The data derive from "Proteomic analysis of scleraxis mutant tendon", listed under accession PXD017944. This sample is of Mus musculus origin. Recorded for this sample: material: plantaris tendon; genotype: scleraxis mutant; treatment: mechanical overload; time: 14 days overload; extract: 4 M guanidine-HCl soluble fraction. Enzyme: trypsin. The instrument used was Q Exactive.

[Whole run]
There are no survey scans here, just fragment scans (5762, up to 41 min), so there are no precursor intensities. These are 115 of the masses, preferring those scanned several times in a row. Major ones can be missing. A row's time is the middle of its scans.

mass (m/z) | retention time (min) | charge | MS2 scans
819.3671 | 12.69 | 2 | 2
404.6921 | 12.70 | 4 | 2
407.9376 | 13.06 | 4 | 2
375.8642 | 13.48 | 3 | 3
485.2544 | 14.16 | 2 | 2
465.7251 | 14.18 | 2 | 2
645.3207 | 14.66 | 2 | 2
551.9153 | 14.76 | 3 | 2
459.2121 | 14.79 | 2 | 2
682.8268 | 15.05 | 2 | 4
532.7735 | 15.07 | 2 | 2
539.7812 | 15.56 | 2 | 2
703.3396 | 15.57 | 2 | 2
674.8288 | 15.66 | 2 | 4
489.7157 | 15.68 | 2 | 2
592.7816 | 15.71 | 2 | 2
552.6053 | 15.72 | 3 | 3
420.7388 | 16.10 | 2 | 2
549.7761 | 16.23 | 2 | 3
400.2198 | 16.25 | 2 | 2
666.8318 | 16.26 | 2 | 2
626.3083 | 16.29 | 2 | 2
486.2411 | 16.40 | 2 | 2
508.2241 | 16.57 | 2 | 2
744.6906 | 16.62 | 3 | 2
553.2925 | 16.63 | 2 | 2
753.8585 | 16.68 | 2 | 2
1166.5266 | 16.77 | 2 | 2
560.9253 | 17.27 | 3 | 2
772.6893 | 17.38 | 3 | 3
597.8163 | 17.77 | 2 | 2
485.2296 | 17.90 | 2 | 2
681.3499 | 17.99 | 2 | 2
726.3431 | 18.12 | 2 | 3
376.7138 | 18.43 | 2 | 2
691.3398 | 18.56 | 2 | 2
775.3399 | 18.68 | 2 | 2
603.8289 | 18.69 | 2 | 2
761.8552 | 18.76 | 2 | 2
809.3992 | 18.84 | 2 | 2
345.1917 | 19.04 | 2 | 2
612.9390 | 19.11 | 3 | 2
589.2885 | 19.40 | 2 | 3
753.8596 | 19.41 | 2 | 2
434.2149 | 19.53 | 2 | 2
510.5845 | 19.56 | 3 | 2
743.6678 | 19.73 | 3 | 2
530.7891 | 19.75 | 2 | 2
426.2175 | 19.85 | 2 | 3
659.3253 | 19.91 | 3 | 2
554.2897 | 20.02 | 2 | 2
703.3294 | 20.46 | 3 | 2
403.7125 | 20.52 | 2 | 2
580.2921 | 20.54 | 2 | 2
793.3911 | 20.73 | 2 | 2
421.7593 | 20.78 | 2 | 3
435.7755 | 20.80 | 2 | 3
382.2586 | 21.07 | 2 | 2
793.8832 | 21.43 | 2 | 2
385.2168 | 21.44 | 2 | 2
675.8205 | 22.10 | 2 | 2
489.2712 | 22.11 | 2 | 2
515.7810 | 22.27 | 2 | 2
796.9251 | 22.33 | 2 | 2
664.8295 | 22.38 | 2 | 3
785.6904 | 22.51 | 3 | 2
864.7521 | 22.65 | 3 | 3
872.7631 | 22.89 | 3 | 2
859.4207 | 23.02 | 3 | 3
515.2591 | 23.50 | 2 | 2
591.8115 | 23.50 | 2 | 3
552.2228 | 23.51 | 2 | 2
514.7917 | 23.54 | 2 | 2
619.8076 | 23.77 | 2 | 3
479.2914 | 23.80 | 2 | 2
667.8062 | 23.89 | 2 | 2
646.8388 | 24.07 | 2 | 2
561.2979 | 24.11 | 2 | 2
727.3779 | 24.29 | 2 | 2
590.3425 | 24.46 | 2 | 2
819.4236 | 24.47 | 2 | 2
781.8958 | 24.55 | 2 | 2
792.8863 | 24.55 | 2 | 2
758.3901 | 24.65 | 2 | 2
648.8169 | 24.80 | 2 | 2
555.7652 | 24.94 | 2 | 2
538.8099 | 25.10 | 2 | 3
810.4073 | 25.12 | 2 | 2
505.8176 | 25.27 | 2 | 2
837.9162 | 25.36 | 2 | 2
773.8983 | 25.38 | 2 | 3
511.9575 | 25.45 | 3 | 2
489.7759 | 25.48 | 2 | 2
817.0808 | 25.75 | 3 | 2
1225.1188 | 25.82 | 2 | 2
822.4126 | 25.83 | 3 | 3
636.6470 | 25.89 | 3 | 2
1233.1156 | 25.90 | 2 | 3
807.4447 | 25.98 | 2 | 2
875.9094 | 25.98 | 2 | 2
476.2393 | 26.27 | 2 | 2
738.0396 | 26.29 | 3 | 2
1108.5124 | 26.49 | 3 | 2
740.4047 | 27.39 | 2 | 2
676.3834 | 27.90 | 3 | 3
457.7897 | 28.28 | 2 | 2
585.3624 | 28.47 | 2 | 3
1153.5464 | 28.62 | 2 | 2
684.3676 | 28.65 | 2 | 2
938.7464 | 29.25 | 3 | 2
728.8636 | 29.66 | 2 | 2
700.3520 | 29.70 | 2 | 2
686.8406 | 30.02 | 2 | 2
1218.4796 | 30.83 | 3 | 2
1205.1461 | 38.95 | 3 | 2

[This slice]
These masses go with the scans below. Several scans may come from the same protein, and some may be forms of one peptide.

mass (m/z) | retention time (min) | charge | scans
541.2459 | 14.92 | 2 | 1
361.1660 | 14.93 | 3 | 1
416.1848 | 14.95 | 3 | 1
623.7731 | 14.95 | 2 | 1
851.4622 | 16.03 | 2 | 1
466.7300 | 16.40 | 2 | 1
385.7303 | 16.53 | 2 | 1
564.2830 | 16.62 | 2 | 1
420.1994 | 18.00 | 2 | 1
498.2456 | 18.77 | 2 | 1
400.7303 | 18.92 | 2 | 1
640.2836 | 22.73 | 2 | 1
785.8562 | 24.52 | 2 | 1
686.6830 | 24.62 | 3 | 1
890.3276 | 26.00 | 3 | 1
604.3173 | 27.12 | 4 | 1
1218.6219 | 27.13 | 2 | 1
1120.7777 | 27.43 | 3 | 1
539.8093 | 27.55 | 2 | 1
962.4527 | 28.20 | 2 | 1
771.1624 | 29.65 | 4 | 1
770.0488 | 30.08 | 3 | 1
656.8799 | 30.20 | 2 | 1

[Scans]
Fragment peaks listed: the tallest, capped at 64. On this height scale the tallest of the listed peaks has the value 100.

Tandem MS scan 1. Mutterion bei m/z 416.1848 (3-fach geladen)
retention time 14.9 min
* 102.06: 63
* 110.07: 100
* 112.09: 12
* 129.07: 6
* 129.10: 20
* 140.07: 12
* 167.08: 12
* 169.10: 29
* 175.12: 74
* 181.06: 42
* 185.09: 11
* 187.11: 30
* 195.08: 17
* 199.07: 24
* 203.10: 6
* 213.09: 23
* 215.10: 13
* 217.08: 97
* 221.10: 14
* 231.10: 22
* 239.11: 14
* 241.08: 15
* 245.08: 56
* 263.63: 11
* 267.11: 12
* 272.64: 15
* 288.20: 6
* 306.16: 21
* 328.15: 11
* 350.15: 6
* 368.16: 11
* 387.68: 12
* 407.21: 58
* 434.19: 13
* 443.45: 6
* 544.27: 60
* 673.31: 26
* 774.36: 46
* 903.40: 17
Leading candidate: VDEETEHTMR
Est. probability: 99%
Protein: Collagen alpha-1(XII) chain (Col12a1, Q60847)
What each peak is: immonium E = 102.06 | immonium H = 110.07 | immonium R-NH3 = 112.09 | y1 = 175.12 | a2 = 187.11 | internal ET-CO = 203.10 | internal ET-H2O = 213.09 | b2 = 215.10 | internal DE-CO = 217.08 | internal HT-H2O = 221.10 | internal ET = 231.10 | internal HT = 239.11 | internal DE = 245.08 | y4-H2O 2+ = 263.63 | internal EH = 267.11 | y4 2+ = 272.64 | y2 = 306.16 | y5-H2O 2+ = 328.15 | internal TEH-H2O = 350.15 | internal TEH = 368.16 | y6 2+ = 387.68 | y3 = 407.21 | y4 = 544.27 | y5 = 673.31 | y6 = 774.36 | y7 = 903.40

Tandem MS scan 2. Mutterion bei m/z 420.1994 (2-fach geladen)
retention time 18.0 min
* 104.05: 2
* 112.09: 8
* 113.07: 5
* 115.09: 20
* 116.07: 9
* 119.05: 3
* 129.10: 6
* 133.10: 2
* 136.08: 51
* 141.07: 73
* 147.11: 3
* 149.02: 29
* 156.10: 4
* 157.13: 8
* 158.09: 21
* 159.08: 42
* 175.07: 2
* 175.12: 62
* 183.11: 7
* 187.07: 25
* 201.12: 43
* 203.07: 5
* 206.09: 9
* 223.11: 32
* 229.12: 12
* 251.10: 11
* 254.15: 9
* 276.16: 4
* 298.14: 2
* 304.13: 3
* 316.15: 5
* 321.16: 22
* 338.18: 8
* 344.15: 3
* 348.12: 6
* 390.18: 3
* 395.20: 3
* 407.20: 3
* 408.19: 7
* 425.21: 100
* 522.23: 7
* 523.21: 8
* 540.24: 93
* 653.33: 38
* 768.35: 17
Leading candidate: ADIDSYR
Est. probability: 99%
Protein: Tenascin (Tnc, Q80YX1)
What each peak is: immonium R-NH3 = 112.09 | immonium Y = 136.08 | y1-NH3 = 158.09 | a2 = 159.08 | internal DS-CO = 175.07 | y1 = 175.12 | b2 = 187.07 | internal DI-CO = 201.12 | internal DS = 203.07 | internal SY-CO = 223.11 | internal DI = 229.12 | internal SY = 251.10 | internal IDS-H2O = 298.14 | internal IDS = 316.15 | y2-NH3 = 321.16 | y2 = 338.18 | internal DID = 344.15 | y3-H2O = 407.20 | y3-NH3 = 408.19 | y3 = 425.21 | y4-H2O = 522.23 | y4-NH3 = 523.21 | y4 = 540.24 | y5 = 653.33 | y6 = 768.35

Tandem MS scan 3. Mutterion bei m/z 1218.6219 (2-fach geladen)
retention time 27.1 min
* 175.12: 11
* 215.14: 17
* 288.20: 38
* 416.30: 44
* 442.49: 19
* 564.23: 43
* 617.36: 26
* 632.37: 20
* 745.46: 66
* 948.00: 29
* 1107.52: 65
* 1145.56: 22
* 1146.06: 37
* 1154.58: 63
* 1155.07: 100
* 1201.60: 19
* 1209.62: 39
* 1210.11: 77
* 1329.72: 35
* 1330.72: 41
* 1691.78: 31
Leading candidate: EISPDTTLLDLQNNDISELRK with a sodium ion in place of a proton (+21.982 Da); the site is not settled
Est. probability: 40%
Protein: Biglycan (Bgn, P28653), if the peptide is right
What each peak is: internal TL = 215.14 | y3 = 416.30 | b5 = 564.23 | y5 = 632.37 | y6 = 745.46 | b10 = 1107.52 | b20 2+ = 1145.56 | b20 2+ isotope = 1146.06 | precursor-H2O 2+ = 1209.62 | precursor-NH3 2+ = 1210.11 | y11 = 1329.72 | y11 isotope = 1330.72 | b15 = 1691.78

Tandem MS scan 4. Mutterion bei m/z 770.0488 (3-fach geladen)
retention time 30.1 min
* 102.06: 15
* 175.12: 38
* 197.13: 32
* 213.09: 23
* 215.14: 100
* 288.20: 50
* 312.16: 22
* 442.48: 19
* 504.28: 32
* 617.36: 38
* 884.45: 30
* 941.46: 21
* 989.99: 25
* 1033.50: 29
Leading candidate: EISPDTTLLDLQNNDISELR, carrying a sodium ion in place of a proton (+21.982 Da) at an undetermined site
Est. probability: 40%
Protein: Biglycan (Bgn, P28653), if the peptide is right
What each peak is: a1 = 102.06 | y1 = 175.12 | a2 = 215.14 | y2 = 288.20 | b3-H2O = 312.16 | y4 = 504.28 | y5 = 617.36 | y16 2+ = 941.46 | y17 2+ = 989.99 | y18 2+ = 1033.50

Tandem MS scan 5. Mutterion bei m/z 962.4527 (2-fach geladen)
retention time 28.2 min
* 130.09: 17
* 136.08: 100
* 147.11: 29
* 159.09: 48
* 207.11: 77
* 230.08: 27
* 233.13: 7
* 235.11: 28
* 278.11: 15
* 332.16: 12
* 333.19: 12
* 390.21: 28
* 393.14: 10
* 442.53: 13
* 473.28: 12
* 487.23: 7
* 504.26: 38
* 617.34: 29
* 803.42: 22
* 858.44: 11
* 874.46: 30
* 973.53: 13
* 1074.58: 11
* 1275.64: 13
Leading candidate: no reliable match

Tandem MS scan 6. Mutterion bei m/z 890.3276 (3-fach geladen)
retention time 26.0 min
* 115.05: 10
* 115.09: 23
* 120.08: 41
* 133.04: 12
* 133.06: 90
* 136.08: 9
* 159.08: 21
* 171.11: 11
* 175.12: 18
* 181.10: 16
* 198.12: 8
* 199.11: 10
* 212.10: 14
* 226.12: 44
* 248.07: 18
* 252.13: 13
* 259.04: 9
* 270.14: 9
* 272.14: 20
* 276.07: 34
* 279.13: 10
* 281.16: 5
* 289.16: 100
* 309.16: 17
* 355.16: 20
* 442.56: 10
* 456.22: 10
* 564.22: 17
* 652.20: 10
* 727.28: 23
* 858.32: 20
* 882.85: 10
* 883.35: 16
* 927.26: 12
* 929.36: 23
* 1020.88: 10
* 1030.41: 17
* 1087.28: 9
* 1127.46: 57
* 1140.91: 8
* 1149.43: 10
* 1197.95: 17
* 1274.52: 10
Leading candidate: DC[+57.0215]PQEC[+57.0215]DC[+57.0215]PPNFPTAMYC[+57.0215]DNR with a sodium ion in place of a proton (+21.982 Da); the site is not settled
Est. probability: 90%
Protein: Fibromodulin (Fmod, P50608)
What each peak is: immonium F = 120.08 | immonium C(cam) = 133.04 | immonium Y = 136.08 | internal PT-CO = 171.11 | y1 = 175.12 | internal PT-H2O = 181.10 | internal PQ-CO = 198.12 | internal PT = 199.11 | internal PN = 212.10 | internal PQ = 226.12 | a2 = 248.07 | internal PTA-H2O = 252.13 | internal PTA = 270.14 | y2-NH3 = 272.14 | b2 = 276.07 | y2 = 289.16 | internal PPN = 309.16 | internal PPNF = 456.22 | y4 = 564.22 | b5 = 652.20 | y5 = 727.28 | y6 = 858.32 | b7 = 927.26 | y7 = 929.36 | y8 = 1030.41 | b8 = 1087.28 | y9 = 1127.46 | y10 = 1274.52

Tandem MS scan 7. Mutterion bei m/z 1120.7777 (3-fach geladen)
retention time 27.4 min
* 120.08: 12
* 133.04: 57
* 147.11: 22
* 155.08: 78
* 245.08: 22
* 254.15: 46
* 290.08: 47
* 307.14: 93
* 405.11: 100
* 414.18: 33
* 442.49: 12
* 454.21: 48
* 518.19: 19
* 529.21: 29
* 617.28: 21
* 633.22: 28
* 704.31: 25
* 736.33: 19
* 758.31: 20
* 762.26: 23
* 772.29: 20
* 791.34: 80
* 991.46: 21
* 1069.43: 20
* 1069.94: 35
Leading candidate: C[+57.0215]EDIDEC[+57.0215]STIPGVC[+57.0215]DGGEC[+57.0215]TNTVSSYFC[+57.0215]K
Est. probability: 90%
Protein: Fibrillin-1 (Fbn1, Q61554)
What each peak is: immonium F = 120.08 | a1 = 133.04 | y1 = 147.11 | internal PG = 155.08 | internal ED = 245.08 | internal PGV = 254.15 | b2 = 290.08 | y2 = 307.14 | b3 = 405.11 | internal PGVC[+57.0215] = 414.18 | y3 = 454.21 | b4 = 518.19 | internal PGVC[+57.0215]D = 529.21 | y4 = 617.28 | b5 = 633.22 | y5 = 704.31 | b6 = 762.26 | y6 = 791.34 | y8 = 991.46 | y19 2+ = 1069.43

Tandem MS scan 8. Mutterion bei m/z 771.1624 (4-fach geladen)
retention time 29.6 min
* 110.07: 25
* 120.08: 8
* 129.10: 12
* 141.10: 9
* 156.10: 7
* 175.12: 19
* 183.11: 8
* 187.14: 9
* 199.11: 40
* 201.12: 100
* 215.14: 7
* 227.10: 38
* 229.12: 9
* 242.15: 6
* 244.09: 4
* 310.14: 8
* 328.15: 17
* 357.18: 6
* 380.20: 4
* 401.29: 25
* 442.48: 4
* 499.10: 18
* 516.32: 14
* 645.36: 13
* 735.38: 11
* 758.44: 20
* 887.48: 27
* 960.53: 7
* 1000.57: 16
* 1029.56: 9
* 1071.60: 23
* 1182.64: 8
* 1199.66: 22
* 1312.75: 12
Leading candidate: DLPETLNELHLDHNKIQAIELEDLLR
Est. probability: 90%
Protein: Biglycan (Bgn, P28653)
What each peak is: immonium H = 110.07 | y1 = 175.12 | internal TL-CO = 187.14 | internal PE-CO = 199.11 | a2 = 201.12 | internal TL = 215.14 | internal PE = 227.10 | b2 = 229.12 | internal IQ = 242.15 | internal NE = 244.09 | internal PET-H2O = 310.14 | internal PET = 328.15 | internal LNE = 357.18 | internal HNK = 380.20 | y3 = 401.29 | y4 = 516.32 | y5 = 645.36 | y6 = 758.44 | y7 = 887.48 | y16 2+ = 960.53 | y8 = 1000.57 | y9 = 1071.60 | y10-NH3 = 1182.64 | y10 = 1199.66 | y11 = 1312.75

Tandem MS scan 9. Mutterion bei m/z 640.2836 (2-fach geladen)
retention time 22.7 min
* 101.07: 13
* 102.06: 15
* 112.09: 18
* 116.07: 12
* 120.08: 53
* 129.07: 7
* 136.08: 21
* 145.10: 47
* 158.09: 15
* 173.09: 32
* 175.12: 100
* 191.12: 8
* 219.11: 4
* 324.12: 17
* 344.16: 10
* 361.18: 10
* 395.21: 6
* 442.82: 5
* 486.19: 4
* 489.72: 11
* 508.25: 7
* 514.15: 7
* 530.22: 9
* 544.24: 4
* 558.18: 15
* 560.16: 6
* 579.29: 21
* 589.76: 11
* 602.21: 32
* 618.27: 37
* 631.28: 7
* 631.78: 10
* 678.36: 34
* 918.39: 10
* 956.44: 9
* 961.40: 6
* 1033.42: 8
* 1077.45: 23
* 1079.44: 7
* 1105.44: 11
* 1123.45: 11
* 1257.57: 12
Leading candidate: TAEYDVAFGER with a sodium ion in place of a proton (+21.982 Da); the site is not settled
Est. probability: 90%
Protein: Collagen alpha-1(VI) chain (Col6a1, Q04857)
What each peak is: immonium E = 102.06 | immonium R-NH3 = 112.09 | immonium F = 120.08 | immonium Y = 136.08 | a2 = 145.10 | y1-NH3 = 158.09 | b2 = 173.09 | y1 = 175.12 | internal AF-CO = 191.12 | internal AF = 219.11 | b3 = 324.12 | y3-NH3 = 344.16 | y3 = 361.18 | y4 = 508.25 | y5 = 579.29 | y10 2+ = 589.76 | b5 = 602.21 | precursor-H2O 2+ = 631.28 | precursor-H2O 2+ isotope = 631.78 | y6 = 678.36 | y8 = 956.44 | a10 = 1077.45 | b10 = 1105.44

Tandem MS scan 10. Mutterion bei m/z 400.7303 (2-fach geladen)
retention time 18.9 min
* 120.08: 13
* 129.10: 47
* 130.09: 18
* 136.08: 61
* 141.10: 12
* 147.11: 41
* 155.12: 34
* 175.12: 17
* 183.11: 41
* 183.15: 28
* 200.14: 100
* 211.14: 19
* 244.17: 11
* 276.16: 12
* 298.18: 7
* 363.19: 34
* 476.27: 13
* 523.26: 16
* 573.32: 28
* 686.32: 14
Leading candidate: KAVPEEK
Est. probability: 25%
Protein: Titin (Ttn, A2ASS6), if the peptide is right
What each peak is: y1-H2O = 129.10 | y1-NH3 = 130.09 | y1 = 147.11 | b2-NH3 = 183.11 | b2 = 200.14 | y2 = 276.16

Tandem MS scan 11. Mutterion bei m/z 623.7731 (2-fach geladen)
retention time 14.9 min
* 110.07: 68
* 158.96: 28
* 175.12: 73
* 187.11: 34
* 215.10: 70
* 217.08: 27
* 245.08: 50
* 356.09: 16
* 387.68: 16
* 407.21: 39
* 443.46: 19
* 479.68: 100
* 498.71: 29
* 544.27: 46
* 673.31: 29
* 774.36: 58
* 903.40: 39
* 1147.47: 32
Same neutral mass as scan 1, at another charge and at about the same time. Recurring here: scan 1's b2, y1, y3, y4, y5, y6, y6 2+ and y7.
Leading candidate: VDEETEHTMR
Est. probability: 99%
Protein: Collagen alpha-1(XII) chain (Col12a1, Q60847)
What each peak is: immonium H = 110.07 | y1 = 175.12 | a2 = 187.11 | b2 = 215.10 | internal DE-CO = 217.08 | internal DE = 245.08 | y6 2+ = 387.68 | y3 = 407.21 | y4 = 544.27 | y5 = 673.31 | y6 = 774.36 | y7 = 903.40 | y9 = 1147.47

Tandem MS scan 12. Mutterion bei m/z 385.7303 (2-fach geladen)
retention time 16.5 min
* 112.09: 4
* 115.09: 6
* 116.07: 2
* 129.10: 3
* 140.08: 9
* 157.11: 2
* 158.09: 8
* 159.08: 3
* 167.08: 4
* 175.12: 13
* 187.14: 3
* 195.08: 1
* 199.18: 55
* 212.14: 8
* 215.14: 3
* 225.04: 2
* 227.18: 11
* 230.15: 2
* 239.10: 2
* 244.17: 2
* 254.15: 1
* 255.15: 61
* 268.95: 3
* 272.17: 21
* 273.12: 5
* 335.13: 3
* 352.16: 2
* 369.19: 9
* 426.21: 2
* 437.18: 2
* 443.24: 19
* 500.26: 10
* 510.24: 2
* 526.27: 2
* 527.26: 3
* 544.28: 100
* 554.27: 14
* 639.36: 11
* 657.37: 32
Leading candidate: ILTGNPR
Est. probability: 99%
Protein: Pigment epithelium-derived factor (Serpinf1, P97298)
What each peak is: immonium R-NH3 = 112.09 | y1-H2O = 157.11 | y1-NH3 = 158.09 | internal TG = 159.08 | y1 = 175.12 | internal LT-CO = 187.14 | a2 = 199.18 | internal LT = 215.14 | b2 = 227.18 | y2-NH3 = 255.15 | y2 = 272.17 | internal TGN = 273.12 | y3-NH3 = 369.19 | y4-NH3 = 426.21 | y4 = 443.24 | y5-H2O = 526.27 | y5-NH3 = 527.26 | y5 = 544.28 | y6-H2O = 639.36 | y6 = 657.37

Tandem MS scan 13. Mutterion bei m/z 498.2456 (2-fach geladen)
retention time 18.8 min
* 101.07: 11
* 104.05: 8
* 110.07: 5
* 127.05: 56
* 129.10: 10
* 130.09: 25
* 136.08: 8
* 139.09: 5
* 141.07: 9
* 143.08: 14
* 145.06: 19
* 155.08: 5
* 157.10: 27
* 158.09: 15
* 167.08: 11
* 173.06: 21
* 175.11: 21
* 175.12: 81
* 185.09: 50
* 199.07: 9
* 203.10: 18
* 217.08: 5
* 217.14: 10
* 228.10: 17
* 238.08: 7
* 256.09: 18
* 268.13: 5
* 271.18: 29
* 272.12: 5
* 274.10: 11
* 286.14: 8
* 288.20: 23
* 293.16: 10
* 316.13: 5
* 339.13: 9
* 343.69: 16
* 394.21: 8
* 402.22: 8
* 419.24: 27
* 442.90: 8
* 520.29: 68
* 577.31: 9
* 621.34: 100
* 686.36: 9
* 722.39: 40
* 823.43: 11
Leading candidate: GDTTTTMLR
Est. probability: 99%
Protein: Collagen alpha-1(XII) chain (Col12a1, Q60847)
What each peak is: immonium M = 104.05 | a2 = 145.06 | y1-NH3 = 158.09 | b2 = 173.06 | internal TT-CO = 175.11 | y1 = 175.12 | internal TT-H2O = 185.09 | internal DT-H2O = 199.07 | internal TT = 203.10 | internal DT = 217.08 | b3-H2O = 256.09 | y2-NH3 = 271.18 | b3 = 274.10 | y2 = 288.20 | y3-NH3 = 402.22 | y3 = 419.24 | y4 = 520.29 | y5 = 621.34 | y6 = 722.39 | y7 = 823.43

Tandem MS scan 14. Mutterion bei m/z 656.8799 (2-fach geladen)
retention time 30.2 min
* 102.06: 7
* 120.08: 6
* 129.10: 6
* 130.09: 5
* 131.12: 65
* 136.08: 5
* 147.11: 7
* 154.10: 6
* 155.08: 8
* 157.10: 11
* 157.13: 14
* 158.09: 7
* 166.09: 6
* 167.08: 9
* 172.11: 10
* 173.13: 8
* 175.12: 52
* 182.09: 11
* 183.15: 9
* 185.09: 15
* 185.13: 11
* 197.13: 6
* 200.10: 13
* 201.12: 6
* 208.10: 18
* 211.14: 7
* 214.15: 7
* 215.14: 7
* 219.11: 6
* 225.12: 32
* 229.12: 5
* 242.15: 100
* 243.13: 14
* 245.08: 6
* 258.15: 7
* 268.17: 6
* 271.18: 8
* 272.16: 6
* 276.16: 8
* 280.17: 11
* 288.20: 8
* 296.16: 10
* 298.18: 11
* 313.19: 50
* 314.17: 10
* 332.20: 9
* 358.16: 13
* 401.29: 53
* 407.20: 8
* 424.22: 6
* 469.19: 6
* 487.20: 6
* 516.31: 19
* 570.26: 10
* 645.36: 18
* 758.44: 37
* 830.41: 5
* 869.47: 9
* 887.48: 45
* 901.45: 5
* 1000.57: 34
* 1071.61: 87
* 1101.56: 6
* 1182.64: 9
Relative to scan 8, this peptide measures about 1768.88 Da lighter. The peaks in common include scan 8's y1, y3, y4, y5, y6, y7, y8 and y9.
Leading candidate: IQAIELEDLLR
Est. probability: 99%
Protein: Biglycan (Bgn, P28653)
What each peak is: immonium E = 102.06 | internal AI-CO = 157.13 | y1-NH3 = 158.09 | internal QA-CO = 172.11 | y1 = 175.12 | internal AI = 185.13 | internal QA = 200.10 | internal DL-CO = 201.12 | a2 = 214.15 | internal IE-CO = 215.14 | b2-NH3 = 225.12 | internal DL = 229.12 | b2 = 242.15 | internal IE = 243.13 | internal ED = 245.08 | y2-NH3 = 271.18 | y2 = 288.20 | b3-NH3 = 296.16 | b3 = 313.19 | internal AIE = 314.17 | internal LED = 358.16 | y3 = 401.29 | internal ELED = 487.20 | y4 = 516.31 | y5 = 645.36 | y6 = 758.44 | y7-H2O = 869.47 | y7 = 887.48 | y8 = 1000.57 | y9 = 1071.61 | y10-NH3 = 1182.64
Another precursor seems to contribute: LPSLAFLYMEK/2 at m/z 656.36, with y1 = 147.11 | b2 = 211.14 | y2 = 276.16 | b3 = 298.18 | y3 = 407.20 | y4 = 570.26 | y6 = 830.41 | y7 = 901.45 | y9 = 1101.56

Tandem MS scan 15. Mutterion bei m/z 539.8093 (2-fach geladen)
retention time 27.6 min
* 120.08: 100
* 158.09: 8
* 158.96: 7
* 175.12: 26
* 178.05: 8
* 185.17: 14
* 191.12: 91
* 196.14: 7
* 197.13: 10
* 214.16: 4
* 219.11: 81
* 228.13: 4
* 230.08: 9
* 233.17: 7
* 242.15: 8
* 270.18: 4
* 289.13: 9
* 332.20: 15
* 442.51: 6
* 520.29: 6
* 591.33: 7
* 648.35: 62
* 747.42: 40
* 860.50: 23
Leading candidate: AFLVGALTMR
Est. probability: 99%
Protein: Cartilage intermediate layer protein 2 (Cilp2, D3Z7H8)
What each peak is: immonium F = 120.08 | y1-NH3 = 158.09 | y1 = 175.12 | a2 = 191.12 | b2 = 219.11 | internal VGA = 228.13 | internal GAL = 242.15 | internal LVG = 270.18 | y2-NH3 = 289.13 | b3 = 332.20 | y4 = 520.29 | y5 = 591.33 | y6 = 648.35 | y7 = 747.42 | y8 = 860.50

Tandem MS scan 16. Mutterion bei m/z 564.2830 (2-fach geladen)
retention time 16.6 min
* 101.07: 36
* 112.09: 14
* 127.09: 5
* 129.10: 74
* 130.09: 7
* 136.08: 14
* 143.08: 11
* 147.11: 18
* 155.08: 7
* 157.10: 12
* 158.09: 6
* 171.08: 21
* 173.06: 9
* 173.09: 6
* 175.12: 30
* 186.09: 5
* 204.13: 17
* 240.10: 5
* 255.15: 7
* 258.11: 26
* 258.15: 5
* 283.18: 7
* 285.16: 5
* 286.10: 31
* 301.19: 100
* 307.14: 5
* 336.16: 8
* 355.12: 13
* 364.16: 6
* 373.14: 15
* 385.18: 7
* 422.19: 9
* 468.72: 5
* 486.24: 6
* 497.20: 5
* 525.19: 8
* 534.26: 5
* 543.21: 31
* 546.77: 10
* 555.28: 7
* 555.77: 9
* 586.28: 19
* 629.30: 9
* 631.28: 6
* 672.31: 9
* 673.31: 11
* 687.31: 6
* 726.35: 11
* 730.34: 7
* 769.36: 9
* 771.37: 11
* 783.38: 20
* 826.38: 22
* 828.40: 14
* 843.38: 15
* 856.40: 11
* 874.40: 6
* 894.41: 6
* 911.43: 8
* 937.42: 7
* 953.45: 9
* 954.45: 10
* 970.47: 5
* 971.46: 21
Leading candidate: not identified

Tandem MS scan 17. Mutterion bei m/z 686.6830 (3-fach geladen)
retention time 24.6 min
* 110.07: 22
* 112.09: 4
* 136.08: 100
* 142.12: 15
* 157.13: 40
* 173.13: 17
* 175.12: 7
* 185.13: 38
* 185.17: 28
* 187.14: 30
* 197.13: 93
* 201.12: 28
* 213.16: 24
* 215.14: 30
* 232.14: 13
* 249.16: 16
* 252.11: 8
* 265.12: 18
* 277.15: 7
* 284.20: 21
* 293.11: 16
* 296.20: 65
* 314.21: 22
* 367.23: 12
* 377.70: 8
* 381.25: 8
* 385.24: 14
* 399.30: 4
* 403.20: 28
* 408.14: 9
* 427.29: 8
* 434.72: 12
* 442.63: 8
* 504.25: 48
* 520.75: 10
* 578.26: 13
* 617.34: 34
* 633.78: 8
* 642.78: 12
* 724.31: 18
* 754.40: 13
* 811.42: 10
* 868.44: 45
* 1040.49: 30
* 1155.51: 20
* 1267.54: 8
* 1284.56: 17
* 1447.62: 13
Leading candidate: ITVIAIYEDGDGGHLTGNGR
Est. probability: 99%
Protein: Collagen alpha-1(XII) chain (Col12a1, Q60847)
What each peak is: immonium H = 110.07 | immonium R-NH3 = 112.09 | immonium Y = 136.08 | internal IA-CO = 157.13 | internal TV-CO = 173.13 | y1 = 175.12 | internal IA = 185.13 | internal VI-CO = 185.17 | a2 = 187.14 | b2-H2O = 197.13 | internal TV = 201.12 | internal VI = 213.16 | b2 = 215.14 | y2 = 232.14 | internal IY-CO = 249.16 | internal GGH = 252.11 | internal YE-CO = 265.12 | internal IY = 277.15 | internal VIA = 284.20 | internal YE = 293.11 | b3-H2O = 296.20 | b3 = 314.21 | y7 2+ = 377.70 | internal TVIA = 385.24 | a4 = 399.30 | y4 = 403.20 | internal YED = 408.14 | b4 = 427.29 | y9 2+ = 434.72 | y5 = 504.25 | y11 2+ = 520.75 | y12 2+ = 578.26 | y6 = 617.34 | y13-H2O 2+ = 633.78 | y13 2+ = 642.78 | y14 2+ = 724.31 | y7 = 754.40 | y8 = 811.42 | y9 = 868.44 | y11 = 1040.49 | y12 = 1155.51 | y13-NH3 = 1267.54 | y13 = 1284.56 | y14 = 1447.62

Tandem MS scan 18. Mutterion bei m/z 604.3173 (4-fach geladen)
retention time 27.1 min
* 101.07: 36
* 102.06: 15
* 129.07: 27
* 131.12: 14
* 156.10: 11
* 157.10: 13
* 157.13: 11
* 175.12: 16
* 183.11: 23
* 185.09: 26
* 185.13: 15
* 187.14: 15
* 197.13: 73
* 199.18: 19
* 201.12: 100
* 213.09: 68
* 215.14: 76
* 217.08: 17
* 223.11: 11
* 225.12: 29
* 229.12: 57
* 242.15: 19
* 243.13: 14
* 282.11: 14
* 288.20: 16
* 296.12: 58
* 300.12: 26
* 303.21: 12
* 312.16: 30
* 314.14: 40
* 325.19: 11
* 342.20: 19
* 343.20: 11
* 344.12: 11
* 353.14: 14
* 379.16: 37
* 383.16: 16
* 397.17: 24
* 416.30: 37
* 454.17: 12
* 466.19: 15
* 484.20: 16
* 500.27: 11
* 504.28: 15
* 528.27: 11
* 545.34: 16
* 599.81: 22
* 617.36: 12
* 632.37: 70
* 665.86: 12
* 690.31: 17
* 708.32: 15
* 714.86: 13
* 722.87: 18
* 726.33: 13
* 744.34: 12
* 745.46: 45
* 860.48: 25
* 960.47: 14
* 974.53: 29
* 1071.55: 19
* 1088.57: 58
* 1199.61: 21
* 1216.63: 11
Leading candidate: EISPDTTLLDLQNNDISELRK
Est. probability: 99%
Protein: Biglycan (Bgn, P28653)
What each peak is: immonium Q = 101.07 | a1 = 102.06 | a2 = 215.14 | b2-H2O = 225.12 | b2 = 243.13 | internal SPD-H2O = 282.11 | internal PDT-H2O = 296.12 | internal SPD = 300.12 | y2 = 303.21 | b3-H2O = 312.16 | internal PDT = 314.14 | internal LLD = 342.20 | internal NND = 344.12 | y3 = 416.30 | internal PDTTL = 528.27 | y4 = 545.34 | precursor-H2O 4+ = 599.81 | y5 = 632.37 | y12 2+ = 722.87 | b7-H2O = 726.33 | b7 = 744.34 | y6 = 745.46 | y7 = 860.48 | y8 = 974.53 | y9-NH3 = 1071.55 | y9 = 1088.57 | y10-NH3 = 1199.61 | y10 = 1216.63

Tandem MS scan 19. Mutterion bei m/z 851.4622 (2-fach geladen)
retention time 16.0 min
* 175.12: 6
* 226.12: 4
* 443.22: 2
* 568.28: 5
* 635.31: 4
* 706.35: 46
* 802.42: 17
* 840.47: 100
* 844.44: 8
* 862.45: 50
Leading candidate: no confident match

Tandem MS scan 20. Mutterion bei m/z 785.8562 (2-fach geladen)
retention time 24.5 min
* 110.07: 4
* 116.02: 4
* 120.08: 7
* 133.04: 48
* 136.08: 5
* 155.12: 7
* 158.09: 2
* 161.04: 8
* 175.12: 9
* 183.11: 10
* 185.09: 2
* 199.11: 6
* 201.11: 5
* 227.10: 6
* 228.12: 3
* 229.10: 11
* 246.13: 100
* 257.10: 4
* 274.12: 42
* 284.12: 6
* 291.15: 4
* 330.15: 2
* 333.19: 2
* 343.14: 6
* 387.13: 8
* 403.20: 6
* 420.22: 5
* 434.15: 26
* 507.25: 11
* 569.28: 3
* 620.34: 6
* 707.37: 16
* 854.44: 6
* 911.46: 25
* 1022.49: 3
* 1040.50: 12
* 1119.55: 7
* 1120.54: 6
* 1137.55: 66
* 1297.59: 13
Leading candidate: C[+57.0215]LC[+57.0215]PEGFSLSSTGR
Est. probability: 99%
Protein: Fibrillin-1 (Fbn1, Q61554)
What each peak is: immonium F = 120.08 | a1 = 133.04 | y1-NH3 = 158.09 | y1 = 175.12 | internal PE-CO = 199.11 | internal PE = 227.10 | a2 = 246.13 | b2 = 274.12 | internal PEG = 284.12 | y3 = 333.19 | internal C[+57.0215]PE = 387.13 | y4-NH3 = 403.20 | y4 = 420.22 | b3 = 434.15 | y5 = 507.25 | y11 2+ = 569.28 | y6 = 620.34 | y7 = 707.37 | y8 = 854.44 | y9 = 911.46 | y10-H2O = 1022.49 | y10 = 1040.50 | y11-H2O = 1119.55 | y11-NH3 = 1120.54 | y11 = 1137.55 | y12 = 1297.59

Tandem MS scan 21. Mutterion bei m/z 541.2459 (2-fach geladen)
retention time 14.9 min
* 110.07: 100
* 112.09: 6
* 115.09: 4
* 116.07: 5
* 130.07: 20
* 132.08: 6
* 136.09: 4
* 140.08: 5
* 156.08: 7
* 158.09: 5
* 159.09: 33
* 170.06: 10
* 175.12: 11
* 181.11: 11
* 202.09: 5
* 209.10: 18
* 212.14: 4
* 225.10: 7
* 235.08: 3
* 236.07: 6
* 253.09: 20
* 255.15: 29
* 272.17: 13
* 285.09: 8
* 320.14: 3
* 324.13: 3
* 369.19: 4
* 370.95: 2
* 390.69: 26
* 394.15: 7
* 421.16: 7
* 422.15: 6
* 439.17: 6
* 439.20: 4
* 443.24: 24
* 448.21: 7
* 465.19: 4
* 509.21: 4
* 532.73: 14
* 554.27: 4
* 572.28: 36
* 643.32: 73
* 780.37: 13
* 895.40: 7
Leading candidate: WDHAEGNPR
Est. probability: 99%
Protein: Collagen alpha-1(XII) chain (Col12a1, Q60847)
What each peak is: immonium H = 110.07 | immonium R-NH3 = 112.09 | y1-NH3 = 158.09 | immonium W = 159.09 | y1 = 175.12 | internal HA-CO = 181.11 | internal HA = 209.10 | internal DH-CO = 225.10 | internal DH = 253.09 | y2-NH3 = 255.15 | y2 = 272.17 | internal DHA = 324.13 | y3-NH3 = 369.19 | y7 2+ = 390.69 | b3-H2O = 421.16 | b3 = 439.17 | y8-H2O 2+ = 439.20 | y4 = 443.24 | y8 2+ = 448.21 | precursor-NH3 2+ = 532.73 | y5-H2O = 554.27 | y5 = 572.28 | y6 = 643.32 | y7 = 780.37 | y8 = 895.40

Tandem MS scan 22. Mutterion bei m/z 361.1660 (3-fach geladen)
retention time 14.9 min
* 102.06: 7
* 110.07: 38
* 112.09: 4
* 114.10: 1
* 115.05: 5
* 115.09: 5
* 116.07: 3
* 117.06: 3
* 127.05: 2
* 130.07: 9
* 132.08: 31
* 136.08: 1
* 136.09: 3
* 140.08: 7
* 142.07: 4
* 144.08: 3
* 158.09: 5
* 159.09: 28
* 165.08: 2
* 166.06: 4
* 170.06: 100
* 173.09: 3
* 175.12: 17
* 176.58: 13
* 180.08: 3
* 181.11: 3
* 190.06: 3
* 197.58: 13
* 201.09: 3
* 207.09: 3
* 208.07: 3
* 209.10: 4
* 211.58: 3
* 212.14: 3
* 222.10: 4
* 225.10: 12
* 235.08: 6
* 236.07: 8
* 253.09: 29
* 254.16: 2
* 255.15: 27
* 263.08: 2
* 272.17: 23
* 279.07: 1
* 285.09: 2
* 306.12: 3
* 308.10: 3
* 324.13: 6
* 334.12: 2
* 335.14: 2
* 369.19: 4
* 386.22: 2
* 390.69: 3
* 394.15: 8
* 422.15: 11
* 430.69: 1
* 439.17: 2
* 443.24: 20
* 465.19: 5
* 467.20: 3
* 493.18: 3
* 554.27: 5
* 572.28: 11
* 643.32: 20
The same neutral mass as scan 21, in a different charge state and at about the same time. Recurring here: that scan's b3, y1, y2, y4, y5, y6 and y7 2+.
Leading candidate: WDHAEGNPR
Est. probability: 99%
Protein: Collagen alpha-1(XII) chain (Col12a1, Q60847)
What each peak is: immonium E = 102.06 | immonium H = 110.07 | immonium R-NH3 = 112.09 | y1-NH3 = 158.09 | immonium W = 159.09 | y1 = 175.12 | y2-H2O = 254.16 | y2-NH3 = 255.15 | y2 = 272.17 | internal DHA = 324.13 | y3-NH3 = 369.19 | y3 = 386.22 | y7 2+ = 390.69 | b3 = 439.17 | y4 = 443.24 | y5-H2O = 554.27 | y5 = 572.28 | y6 = 643.32

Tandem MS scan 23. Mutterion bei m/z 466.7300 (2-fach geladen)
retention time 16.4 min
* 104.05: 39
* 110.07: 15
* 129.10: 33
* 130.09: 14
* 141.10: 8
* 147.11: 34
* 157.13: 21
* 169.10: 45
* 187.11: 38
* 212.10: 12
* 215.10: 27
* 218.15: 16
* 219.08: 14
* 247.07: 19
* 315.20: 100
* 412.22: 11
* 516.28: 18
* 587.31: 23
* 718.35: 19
Leading candidate: VDMASNPAK
Est. probability: 99%
Protein: Tenascin (Tnc, Q80YX1)
What each peak is: immonium M = 104.05 | y1-H2O = 129.10 | y1-NH3 = 130.09 | internal PA-CO = 141.10 | y1 = 147.11 | internal PA = 169.10 | a2 = 187.11 | internal NP = 212.10 | b2 = 215.10 | y2 = 218.15 | internal DM-CO = 219.08 | internal DM = 247.07 | y3 = 315.20 | y4-NH3 = 412.22 | y5 = 516.28 | y6 = 587.31 | y7 = 718.35

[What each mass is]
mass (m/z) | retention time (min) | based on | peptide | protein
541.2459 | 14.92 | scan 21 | WDHAEGNPR | Col12a1
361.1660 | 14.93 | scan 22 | WDHAEGNPR | Col12a1
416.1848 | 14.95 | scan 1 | VDEETEHTMR | Col12a1
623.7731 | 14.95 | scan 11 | VDEETEHTMR | Col12a1
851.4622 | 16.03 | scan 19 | unlabelled | -
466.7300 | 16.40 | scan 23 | VDMASNPAK | Tnc
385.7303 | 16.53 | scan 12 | ILTGNPR | Serpinf1
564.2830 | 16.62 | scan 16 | unlabelled | -
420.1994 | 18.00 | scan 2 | ADIDSYR | Tnc
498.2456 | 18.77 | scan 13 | GDTTTTMLR | Col12a1
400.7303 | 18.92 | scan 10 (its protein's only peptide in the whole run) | KAVPEEK (only a guess) | Ttn, if the peptide is right (rests on one peptide)
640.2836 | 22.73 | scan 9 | TAEYDVAFGER with a sodium ion in place of a proton (+21.982 Da); the site is not settled | Col6a1
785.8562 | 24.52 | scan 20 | C[+57.0215]LC[+57.0215]PEGFSLSSTGR | Fbn1
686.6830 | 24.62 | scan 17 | ITVIAIYEDGDGGHLTGNGR | Col12a1
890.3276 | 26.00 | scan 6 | DC[+57.0215]PQEC[+57.0215]DC[+57.0215]PPNFPTAMYC[+57.0215]DNR with a sodium ion in place of a proton (+21.982 Da) (unlocalised) | Fmod
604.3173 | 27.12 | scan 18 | EISPDTTLLDLQNNDISELRK | Bgn
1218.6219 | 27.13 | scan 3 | EISPDTTLLDLQNNDISELRK + a sodium ion in place of a proton (+21.982 Da) (site open) (only a guess) | Bgn, if the peptide is right
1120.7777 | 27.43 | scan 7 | C[+57.0215]EDIDEC[+57.0215]STIPGVC[+57.0215]DGGEC[+57.0215]TNTVSSYFC[+57.0215]K | Fbn1
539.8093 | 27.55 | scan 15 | AFLVGALTMR | Cilp2
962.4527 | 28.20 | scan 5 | unlabelled | -
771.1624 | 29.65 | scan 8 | DLPETLNELHLDHNKIQAIELEDLLR | Bgn
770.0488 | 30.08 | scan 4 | EISPDTTLLDLQNNDISELR + a sodium ion in place of a proton (+21.982 Da) (site open) (only a guess) | Bgn, if the peptide is right
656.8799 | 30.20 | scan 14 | IQAIELEDLLR | Bgn

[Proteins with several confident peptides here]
- Scans 1, 11, 13, 17, 21 and 22: 4 peptides of Collagen alpha-1(XII) chain (Col12a1, Q60847). These scans cover residues 863-871, 1004-1013, 1866-1874 and 2095-2114 of its 3120 residues.
- Scans 2 and 23: 2 peptides of Tenascin (Tnc, Q80YX1). These scans cover residues 878-886 and 918-924 of its 2110 residues.
- Scans 7 and 20: 2 peptides of Fibrillin-1 (Fbn1, Q61554). These scans cover residues 286-314 and 2040-2053 of its 2873 residues.
- Scans 8, 14 and 18: 3 peptides of Biglycan (Bgn, P28653). These scans cover residues 88-108 and 227-252 of its 369 residues. Scans 3 and 4 may belong here too.